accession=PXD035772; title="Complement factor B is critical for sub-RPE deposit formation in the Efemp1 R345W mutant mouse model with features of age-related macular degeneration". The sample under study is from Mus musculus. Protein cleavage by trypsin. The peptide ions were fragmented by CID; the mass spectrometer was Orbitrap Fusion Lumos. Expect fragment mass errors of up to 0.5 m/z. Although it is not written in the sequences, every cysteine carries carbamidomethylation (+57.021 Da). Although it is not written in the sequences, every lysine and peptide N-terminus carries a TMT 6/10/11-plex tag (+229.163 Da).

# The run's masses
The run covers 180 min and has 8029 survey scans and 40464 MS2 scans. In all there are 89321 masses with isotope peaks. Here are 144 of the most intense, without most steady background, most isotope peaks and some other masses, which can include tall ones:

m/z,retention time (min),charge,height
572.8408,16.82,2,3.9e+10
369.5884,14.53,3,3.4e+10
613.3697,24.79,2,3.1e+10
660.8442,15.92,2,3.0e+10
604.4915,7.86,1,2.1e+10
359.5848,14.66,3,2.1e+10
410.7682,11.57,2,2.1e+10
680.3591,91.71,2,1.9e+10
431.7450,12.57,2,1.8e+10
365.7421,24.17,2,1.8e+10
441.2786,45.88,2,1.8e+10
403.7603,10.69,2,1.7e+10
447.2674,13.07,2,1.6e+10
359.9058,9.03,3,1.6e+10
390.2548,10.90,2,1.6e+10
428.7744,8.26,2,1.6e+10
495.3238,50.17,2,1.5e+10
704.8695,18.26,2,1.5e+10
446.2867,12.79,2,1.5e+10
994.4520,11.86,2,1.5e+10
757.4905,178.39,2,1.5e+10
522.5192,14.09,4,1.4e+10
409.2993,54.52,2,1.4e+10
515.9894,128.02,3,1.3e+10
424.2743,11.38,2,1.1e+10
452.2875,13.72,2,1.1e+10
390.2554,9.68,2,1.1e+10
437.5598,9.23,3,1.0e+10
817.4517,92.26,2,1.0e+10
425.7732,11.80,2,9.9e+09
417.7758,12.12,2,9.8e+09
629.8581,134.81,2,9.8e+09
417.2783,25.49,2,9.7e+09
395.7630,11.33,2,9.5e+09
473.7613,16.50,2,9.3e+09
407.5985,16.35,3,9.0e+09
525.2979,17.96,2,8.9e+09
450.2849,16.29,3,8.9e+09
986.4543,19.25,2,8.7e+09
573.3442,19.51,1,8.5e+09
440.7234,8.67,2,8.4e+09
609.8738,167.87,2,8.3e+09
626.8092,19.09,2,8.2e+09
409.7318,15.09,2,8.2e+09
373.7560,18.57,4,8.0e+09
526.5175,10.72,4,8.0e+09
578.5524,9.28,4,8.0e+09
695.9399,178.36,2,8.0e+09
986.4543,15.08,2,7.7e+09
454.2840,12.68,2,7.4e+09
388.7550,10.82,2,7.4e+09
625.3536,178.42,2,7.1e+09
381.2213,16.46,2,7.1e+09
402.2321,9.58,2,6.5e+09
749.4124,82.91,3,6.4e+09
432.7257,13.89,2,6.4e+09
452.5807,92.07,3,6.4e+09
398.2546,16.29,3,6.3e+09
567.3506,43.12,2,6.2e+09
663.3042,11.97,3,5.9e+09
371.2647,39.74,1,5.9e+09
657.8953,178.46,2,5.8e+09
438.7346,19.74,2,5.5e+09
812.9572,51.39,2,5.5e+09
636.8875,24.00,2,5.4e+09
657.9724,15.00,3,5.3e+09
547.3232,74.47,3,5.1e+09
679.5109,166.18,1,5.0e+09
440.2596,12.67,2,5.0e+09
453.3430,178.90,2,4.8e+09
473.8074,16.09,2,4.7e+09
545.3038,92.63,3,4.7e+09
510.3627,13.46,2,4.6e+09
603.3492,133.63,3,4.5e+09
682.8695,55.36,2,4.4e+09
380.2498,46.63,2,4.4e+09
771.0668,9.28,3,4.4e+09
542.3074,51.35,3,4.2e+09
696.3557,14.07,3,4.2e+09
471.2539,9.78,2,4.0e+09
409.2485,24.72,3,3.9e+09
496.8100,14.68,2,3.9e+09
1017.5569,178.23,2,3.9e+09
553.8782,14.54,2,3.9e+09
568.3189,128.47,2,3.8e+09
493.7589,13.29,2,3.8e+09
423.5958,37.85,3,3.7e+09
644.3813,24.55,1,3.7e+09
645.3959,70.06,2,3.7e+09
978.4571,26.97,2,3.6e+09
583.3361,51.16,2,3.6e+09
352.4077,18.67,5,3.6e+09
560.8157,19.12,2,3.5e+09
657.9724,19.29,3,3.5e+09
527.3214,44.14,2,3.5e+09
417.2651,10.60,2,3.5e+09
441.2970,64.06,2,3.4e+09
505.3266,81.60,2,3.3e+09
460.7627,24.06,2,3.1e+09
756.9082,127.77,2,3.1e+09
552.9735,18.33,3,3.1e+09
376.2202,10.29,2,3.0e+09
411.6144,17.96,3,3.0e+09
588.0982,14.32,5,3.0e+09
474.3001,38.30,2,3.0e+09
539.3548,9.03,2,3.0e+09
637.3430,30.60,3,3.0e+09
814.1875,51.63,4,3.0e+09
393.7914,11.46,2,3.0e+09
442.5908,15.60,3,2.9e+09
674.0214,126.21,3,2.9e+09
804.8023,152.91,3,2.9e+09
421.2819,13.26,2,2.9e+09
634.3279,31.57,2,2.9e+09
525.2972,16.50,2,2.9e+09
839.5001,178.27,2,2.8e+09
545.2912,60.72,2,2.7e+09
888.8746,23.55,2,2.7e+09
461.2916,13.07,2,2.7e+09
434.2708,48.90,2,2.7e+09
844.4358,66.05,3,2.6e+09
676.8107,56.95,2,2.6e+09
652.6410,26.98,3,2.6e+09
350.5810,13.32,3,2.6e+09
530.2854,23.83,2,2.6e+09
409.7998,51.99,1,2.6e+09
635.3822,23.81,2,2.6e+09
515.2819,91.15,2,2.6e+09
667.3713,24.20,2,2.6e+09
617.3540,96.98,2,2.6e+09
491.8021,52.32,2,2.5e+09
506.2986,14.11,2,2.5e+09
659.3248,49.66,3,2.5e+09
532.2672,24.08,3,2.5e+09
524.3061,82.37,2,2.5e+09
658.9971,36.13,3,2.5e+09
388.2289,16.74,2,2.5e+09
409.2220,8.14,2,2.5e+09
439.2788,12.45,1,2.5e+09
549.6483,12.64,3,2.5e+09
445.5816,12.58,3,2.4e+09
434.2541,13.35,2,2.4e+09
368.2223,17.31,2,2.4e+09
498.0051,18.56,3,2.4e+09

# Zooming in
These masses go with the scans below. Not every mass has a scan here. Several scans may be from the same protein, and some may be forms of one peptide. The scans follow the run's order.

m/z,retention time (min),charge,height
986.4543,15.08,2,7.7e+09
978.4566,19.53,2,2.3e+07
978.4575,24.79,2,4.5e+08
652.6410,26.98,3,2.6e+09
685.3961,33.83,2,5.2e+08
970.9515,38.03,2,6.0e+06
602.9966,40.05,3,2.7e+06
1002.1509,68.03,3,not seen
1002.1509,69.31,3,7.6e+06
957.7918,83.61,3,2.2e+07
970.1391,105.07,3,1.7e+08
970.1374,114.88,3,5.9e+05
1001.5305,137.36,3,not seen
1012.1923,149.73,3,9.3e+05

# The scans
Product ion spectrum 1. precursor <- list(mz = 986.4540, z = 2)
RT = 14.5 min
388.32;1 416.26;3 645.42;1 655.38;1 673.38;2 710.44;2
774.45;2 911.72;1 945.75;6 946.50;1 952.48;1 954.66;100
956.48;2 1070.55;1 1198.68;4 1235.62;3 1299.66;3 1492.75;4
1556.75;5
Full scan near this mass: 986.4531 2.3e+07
Candidates:
#1 GEP(ox)GSPGENGAP(ox)GQM(ox)GPR, less likely, 25%
#2 GEP(ox)GSPGENGAP(ox)GQMGP(ox)R, less likely, 10%
Positional isomers that this scan does not fully resolve.
From: Collagen alpha-1(I) chain (Col1a1, P11087), if the peptide is right
Matched peaks under the best match:
- a(2), 388.32
- b(2), 416.26
- a(5), 645.42
- b(5)-H2O, 655.38
- b(5), 673.38
- y(7), 774.45
- b(8), 956.48
- b(9), 1070.55
- b(11), 1198.68
- y(13), 1299.66
- y(16), 1556.75

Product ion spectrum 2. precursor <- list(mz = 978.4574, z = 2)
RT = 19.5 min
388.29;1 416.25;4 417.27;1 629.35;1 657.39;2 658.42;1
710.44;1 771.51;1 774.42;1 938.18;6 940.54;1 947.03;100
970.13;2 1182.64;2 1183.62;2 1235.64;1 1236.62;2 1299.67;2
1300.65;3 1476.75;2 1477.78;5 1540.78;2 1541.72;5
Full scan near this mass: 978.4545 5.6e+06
Candidates:
#1 GEPGSPGENGAP(ox)GQM(ox)GPR, less likely, 25%
#2 GEPGSPGENGAP(ox)GQMGP(ox)R, less likely, 10%
Positional isomers that this scan does not fully resolve.
From: Collagen alpha-1(I) chain (Col1a1, P11087), if the peptide is right
Matched peaks under the best match:
- a(2), 388.29
- b(2), 416.25
- b(2) isotope, 417.27
- b(5), 657.39
- b(5) isotope, 658.42
- y(7), 774.42
- b(8), 940.54
- b(11), 1182.64
- y(13), 1299.67
- y(16), 1540.78

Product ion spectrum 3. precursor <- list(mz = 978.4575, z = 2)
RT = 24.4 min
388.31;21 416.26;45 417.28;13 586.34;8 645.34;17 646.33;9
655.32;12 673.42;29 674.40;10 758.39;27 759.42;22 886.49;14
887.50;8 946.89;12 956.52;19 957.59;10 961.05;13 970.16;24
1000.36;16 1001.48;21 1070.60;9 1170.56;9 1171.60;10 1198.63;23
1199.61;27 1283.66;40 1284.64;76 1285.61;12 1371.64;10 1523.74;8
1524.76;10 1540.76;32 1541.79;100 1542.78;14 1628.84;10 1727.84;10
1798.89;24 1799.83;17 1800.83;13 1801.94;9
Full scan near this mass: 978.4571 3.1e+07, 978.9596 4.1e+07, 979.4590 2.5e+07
Candidates:
#1 GEP(ox)GSPGENGAP(ox)GQMGPR, less likely, 35%
From: Collagen alpha-1(I) chain (Col1a1, P11087), if the peptide is right
Matched peaks:
- a(2), 388.31
- b(2), 416.26
- b(2) isotope, 417.28
- b(4), 586.34
- y(6), 645.34
- y(6) isotope, 646.33
- b(5)-H2O, 655.32
- b(5), 673.42
- b(5) isotope, 674.40
- y(7), 758.39
- y(9), 886.49
- y(9) isotope, 887.50
- b(8), 956.52
- b(8) isotope, 957.59
- b(9), 1070.60
- b(11), 1198.63
- y(13), 1283.66
- y(16)-NH3, 1523.74
- y(16), 1540.76

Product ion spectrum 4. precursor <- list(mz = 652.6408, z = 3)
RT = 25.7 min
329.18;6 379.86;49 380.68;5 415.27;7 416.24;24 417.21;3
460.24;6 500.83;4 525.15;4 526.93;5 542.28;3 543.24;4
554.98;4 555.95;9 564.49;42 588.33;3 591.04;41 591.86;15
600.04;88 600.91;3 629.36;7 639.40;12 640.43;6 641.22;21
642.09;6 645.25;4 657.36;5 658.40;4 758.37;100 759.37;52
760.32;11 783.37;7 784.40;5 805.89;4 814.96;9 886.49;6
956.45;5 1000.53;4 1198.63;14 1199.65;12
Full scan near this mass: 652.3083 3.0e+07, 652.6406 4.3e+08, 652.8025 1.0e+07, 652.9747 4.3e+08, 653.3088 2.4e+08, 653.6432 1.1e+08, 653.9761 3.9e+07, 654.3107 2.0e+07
Candidates:
#1 GEPGSP(ox)GENGAP(ox)GQMGPR, more likely than not, 70%
From: Collagen alpha-1(I) chain (Col1a1, P11087), if the peptide is right
Matched peaks:
- y(3), 329.18
- y(7) 2+, 379.86
- y(8) 2+, 415.27
- b(2), 416.24
- b(2) isotope, 417.21
- y(4), 460.24
- y(10) 2+, 500.83
- b(9)-H2O 2+, 526.93
- a(4), 542.28
- b(10) 2+, 564.49
- y(5), 588.33
- b(11)-H2O 2+, 591.04
- b(11) 2+, 600.04
- a(5), 629.36
- b(5)-H2O, 639.40
- b(5)-H2O isotope, 640.43
- y(13)-H2O 2+, 641.22
- y(6), 645.25
- b(5), 657.36
- y(7), 758.37
- y(7) isotope, 759.37
- y(9), 886.49
- b(8), 956.45
- y(10), 1000.53
- b(11), 1198.63
- b(11) isotope, 1199.65

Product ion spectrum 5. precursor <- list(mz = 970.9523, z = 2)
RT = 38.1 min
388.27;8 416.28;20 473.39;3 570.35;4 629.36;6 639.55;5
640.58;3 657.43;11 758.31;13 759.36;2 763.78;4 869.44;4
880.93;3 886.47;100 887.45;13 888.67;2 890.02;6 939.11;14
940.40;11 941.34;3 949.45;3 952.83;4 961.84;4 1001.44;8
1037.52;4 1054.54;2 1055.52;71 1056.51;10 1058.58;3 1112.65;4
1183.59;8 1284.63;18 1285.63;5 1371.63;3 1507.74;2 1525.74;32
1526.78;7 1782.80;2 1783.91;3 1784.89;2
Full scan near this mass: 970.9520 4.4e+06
Candidates:
#1 GEPGSPGEN(deam)GAP(ox)GQMGPR, more likely than not, 70%
#2 GEPGSPGEN(deam)GAPGQM(ox)GPR, less likely, 15%
Positional isomers that this scan does not fully resolve.
From: Collagen alpha-1(I) chain (Col1a1, P11087)
Matched peaks under the best match:
- a(2), 388.27
- b(2), 416.28
- a(5), 629.36
- b(5), 657.43
- y(7), 758.31
- y(7) isotope, 759.36
- y(9)-NH3, 869.44
- y(9), 886.47
- y(9) isotope, 887.45
- b(8), 940.40
- b(8) isotope, 941.34
- y(10), 1001.44
- b(9)-H2O, 1037.52
- b(9), 1055.52
- b(9) isotope, 1056.51
- b(10), 1112.65
- b(11), 1183.59
- y(13), 1284.63
- y(13) isotope, 1285.63
- y(14), 1371.63
- y(16)-H2O, 1507.74
- y(16), 1525.74
- y(16) isotope, 1526.78

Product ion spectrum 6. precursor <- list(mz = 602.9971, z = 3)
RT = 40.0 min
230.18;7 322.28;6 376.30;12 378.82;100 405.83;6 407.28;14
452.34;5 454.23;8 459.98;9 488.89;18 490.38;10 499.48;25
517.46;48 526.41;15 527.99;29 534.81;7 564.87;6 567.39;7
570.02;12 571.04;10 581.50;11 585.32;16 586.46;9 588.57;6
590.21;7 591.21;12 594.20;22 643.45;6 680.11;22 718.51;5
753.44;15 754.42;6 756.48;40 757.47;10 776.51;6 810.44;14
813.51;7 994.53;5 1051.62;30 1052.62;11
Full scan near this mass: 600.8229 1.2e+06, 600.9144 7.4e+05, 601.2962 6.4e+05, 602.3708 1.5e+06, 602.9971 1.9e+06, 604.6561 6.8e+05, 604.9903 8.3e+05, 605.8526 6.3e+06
Candidates:
#1 GPSGPQGPSGP(ox)P(ox)GPK, about even, 50%
#2 GPSGPQGPSGP(ox)PGP(ox)K, less likely, 15%
#3 GPSGPQGPSGPP(ox)GP(ox)K, less likely, 5%
Positional isomers that this scan does not fully resolve.
From: Collagen alpha-1(I) chain (Col1a1, P11087), if the peptide is right
Matched peaks under the best match:
- y(4) 2+, 322.28
- y(1), 376.30
- y(5) 2+, 378.82
- b(7) 2+, 405.83
- y(6) 2+, 407.28
- b(9)-H2O 2+, 488.89
- y(8)-H2O 2+, 490.38
- y(8) 2+, 499.48
- b(10)-H2O 2+, 517.46
- b(10) 2+, 526.41
- y(9) 2+, 527.99
- y(4), 643.45
- b(6), 753.44
- b(6) isotope, 754.42
- y(5), 756.48
- y(5) isotope, 757.47
- b(7), 810.44
- y(6), 813.51
- b(9), 994.53
- b(10), 1051.62
- b(10) isotope, 1052.62

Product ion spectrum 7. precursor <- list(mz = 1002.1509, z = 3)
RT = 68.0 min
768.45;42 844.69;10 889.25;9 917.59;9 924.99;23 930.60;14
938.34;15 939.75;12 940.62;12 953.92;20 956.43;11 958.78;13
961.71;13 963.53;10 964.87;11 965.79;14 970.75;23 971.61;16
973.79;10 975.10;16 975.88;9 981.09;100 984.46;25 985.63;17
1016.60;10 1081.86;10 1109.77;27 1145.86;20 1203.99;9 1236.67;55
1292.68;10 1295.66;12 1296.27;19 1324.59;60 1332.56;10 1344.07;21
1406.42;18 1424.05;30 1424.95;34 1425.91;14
Candidates:
#1 QGPSGSSGERGPP(ox)GPMGPP(ox)GLAGPP(ox)GESGR, less likely, 20%
#2 QGPSGSSGERGPPGPM(ox)GPP(ox)GLAGPP(ox)GESGR, less likely, 5%
Positional isomers that this scan does not fully resolve.
From: Collagen alpha-1(I) chain (Col1a1, P11087), if the peptide is right
Matched peaks under the best match:
- y(10), 956.43
- b(21) 2+, 1081.86
- b(23) 2+, 1145.86
- y(26) 2+, 1203.99
- y(28) 2+, 1295.66
- y(29) 2+, 1324.59
- b(27) 2+, 1344.07

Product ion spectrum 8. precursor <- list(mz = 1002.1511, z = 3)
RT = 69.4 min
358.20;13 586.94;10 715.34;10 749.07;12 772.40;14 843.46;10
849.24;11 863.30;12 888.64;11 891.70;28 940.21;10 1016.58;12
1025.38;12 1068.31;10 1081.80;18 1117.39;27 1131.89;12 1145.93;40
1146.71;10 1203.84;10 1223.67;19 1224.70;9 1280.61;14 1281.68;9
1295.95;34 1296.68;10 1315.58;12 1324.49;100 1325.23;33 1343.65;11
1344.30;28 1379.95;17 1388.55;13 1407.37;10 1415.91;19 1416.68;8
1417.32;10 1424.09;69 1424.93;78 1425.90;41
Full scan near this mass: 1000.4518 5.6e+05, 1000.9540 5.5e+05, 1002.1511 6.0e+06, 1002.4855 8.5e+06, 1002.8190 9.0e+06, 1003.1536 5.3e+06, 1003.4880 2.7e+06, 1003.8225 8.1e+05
Candidates:
#1 QGPSGSSGERGPP(ox)GPMGPP(ox)GLAGPP(ox)GESGR, about even, 55%
From: Collagen alpha-1(I) chain (Col1a1, P11087), if the peptide is right
Matched peaks:
- b(1) or y(7) 2+, 358.20
- b(10) 2+, 586.94
- y(7), 715.34
- y(8), 772.40
- y(9), 843.46
- b(16) 2+, 863.30
- y(19) 2+, 888.64
- b(17) 2+, 891.70
- b(18) 2+, 940.21
- b(9), 1016.58
- b(20) 2+, 1025.38
- b(21) 2+, 1081.80
- b(22) 2+, 1117.39
- y(24) 2+, 1131.89
- b(23) 2+, 1145.93
- y(26) 2+, 1203.84
- y(13), 1223.67
- y(13) isotope, 1224.70
- y(14), 1280.61
- y(14) isotope, 1281.68
- y(28) 2+, 1295.95
- y(29) 2+, 1324.49
- b(27) 2+, 1343.65
- b(29) 2+, 1415.91

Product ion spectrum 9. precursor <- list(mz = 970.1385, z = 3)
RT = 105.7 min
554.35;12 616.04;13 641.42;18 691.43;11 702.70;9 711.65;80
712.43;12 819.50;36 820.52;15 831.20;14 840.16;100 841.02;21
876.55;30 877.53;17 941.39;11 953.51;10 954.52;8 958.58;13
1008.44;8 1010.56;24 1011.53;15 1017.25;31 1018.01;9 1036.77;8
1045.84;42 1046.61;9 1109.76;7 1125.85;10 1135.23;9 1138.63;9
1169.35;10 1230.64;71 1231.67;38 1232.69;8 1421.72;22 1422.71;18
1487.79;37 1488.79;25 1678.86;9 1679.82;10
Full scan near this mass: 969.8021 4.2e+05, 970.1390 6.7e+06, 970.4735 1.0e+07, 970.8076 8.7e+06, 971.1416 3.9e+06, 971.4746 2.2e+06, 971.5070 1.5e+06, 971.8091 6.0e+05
Candidates:
#1 GFSGLQGPP(ox)GSP(ox)GSPGEQGPSGASGPAGPR, less likely, 35%
From: Collagen alpha-1(I) chain (Col1a1, P11087), if the peptide is right
Matched peaks:
- y(6), 554.35
- b(11) 2+, 616.04
- y(7), 641.42
- b(5), 691.43
- y(16) 2+, 711.65
- y(8), 712.43
- b(6), 819.50
- b(6) isotope, 820.52
- y(19) 2+, 840.16
- b(7), 876.55
- b(7) isotope, 877.53
- y(11), 953.51
- y(11) isotope, 954.52
- y(12), 1010.56
- y(12) isotope, 1011.53
- y(23) 2+, 1017.25
- y(24) 2+, 1045.84
- y(25) 2+, 1109.76
- b(23)-H2O 2+, 1125.85
- y(13), 1138.63
- b(24)-H2O 2+, 1169.35
- b(11), 1230.64
- b(11) isotope, 1231.67
- y(16), 1421.72
- y(16) isotope, 1422.71
- b(14), 1487.79
- b(14) isotope, 1488.79
- y(19), 1678.86
- y(19) isotope, 1679.82

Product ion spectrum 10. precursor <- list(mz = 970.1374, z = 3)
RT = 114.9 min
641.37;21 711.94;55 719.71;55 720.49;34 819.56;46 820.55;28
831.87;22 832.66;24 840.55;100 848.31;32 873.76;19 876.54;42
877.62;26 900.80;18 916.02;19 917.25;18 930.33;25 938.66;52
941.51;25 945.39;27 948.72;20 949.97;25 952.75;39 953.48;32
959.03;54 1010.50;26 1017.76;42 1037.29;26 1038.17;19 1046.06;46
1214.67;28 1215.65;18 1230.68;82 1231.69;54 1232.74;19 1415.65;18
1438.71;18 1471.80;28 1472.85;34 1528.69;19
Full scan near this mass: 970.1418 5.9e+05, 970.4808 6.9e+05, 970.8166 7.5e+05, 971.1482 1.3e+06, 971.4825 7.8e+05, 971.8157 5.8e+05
Candidates:
#1 GFSGLQGPPGSP(ox)GSP(ox)GEQGPSGASGPAGPR, less likely, 25%
#2 GFSGLQGPP(ox)GSPGSP(ox)GEQGPSGASGPAGPR, less likely, 10%
Positional isomers that this scan does not fully resolve.
From: Collagen alpha-1(I) chain (Col1a1, P11087), if the peptide is right
Matched peaks under the best match:
- y(7), 641.37
- y(16) 2+, 719.71
- b(6), 819.56
- b(6) isotope, 820.55
- y(19) 2+, 848.31
- b(7), 876.54
- b(7) isotope, 877.62
- b(18) 2+, 949.97
- y(11), 953.48
- y(12), 1010.50
- b(11), 1214.67
- b(11) isotope, 1215.65
- b(14), 1471.80

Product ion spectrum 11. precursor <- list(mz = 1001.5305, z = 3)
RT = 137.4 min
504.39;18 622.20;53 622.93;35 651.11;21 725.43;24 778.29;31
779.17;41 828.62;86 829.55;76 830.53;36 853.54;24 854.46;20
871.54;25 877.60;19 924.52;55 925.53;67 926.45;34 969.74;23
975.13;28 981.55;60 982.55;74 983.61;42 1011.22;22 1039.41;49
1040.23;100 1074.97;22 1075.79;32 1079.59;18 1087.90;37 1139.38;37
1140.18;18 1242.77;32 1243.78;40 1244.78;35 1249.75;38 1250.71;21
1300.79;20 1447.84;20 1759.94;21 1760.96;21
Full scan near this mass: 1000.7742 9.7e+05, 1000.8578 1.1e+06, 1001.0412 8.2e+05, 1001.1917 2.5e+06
Candidates:
#1 GNDGAVGAAGPPGPTGPTGPP(ox)GFPGAVGAK, less likely, 35%
From: Collagen alpha-1(I) chain (Col1a1, P11087), if the peptide is right
Matched peaks:
- y(3), 504.39
- y(11) 2+, 622.20
- y(15) 2+, 778.29
- y(7), 828.62
- b(8)-H2O, 853.54
- b(8), 871.54
- b(9)-H2O, 924.52
- b(9)-NH3, 925.53
- b(9)-NH3 isotope, 926.45
- b(10)-H2O, 981.55
- b(10)-NH3, 982.55
- b(10)-NH3 isotope, 983.61
- b(23) 2+, 1087.90
- y(11), 1242.77

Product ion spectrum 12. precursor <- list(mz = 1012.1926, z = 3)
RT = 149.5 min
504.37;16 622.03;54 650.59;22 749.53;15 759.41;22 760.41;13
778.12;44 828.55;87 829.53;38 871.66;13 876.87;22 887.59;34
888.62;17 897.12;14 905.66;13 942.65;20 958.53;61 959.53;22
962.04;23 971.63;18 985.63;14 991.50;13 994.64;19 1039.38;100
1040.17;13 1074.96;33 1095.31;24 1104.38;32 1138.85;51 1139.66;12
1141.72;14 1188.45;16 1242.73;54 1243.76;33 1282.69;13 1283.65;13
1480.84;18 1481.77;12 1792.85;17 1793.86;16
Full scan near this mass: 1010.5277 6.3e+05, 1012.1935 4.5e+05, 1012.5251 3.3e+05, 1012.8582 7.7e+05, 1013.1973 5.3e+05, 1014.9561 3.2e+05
Candidates: no peptide assigned

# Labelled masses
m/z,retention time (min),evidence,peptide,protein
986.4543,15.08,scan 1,GEP(ox)GSPGENGAP(ox)GQM(ox)GPR (only a guess),"Col1a1, if the peptide is right"
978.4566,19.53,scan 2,GEPGSPGENGAP(ox)GQM(ox)GPR (only a guess),"Col1a1, if the peptide is right"
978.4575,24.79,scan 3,GEP(ox)GSPGENGAP(ox)GQMGPR (only a guess),"Col1a1, if the peptide is right"
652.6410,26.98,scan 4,GEPGSP(ox)GENGAP(ox)GQMGPR (uncertain),"Col1a1, if the peptide is right"
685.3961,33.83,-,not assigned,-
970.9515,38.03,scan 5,GEPGSPGEN(deam)GAP(ox)GQMGPR (site uncertain),Col1a1
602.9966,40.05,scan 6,GPSGPQGPSGP(ox)P(ox)GPK (uncertain),"Col1a1, if the peptide is right"
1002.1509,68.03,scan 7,QGPSGSSGERGPP(ox)GPMGPP(ox)GLAGPP(ox)GESGR (only a guess),"Col1a1, if the peptide is right"
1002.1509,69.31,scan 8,QGPSGSSGERGPP(ox)GPMGPP(ox)GLAGPP(ox)GESGR (uncertain),"Col1a1, if the peptide is right"
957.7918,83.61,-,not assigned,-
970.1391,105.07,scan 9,GFSGLQGPP(ox)GSP(ox)GSPGEQGPSGASGPAGPR (only a guess),"Col1a1, if the peptide is right"
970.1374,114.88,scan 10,GFSGLQGPPGSP(ox)GSP(ox)GEQGPSGASGPAGPR (only a guess),"Col1a1, if the peptide is right"
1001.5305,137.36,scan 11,GNDGAVGAAGPPGPTGPTGPP(ox)GFPGAVGAK (only a guess),"Col1a1, if the peptide is right"
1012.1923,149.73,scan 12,not assigned,-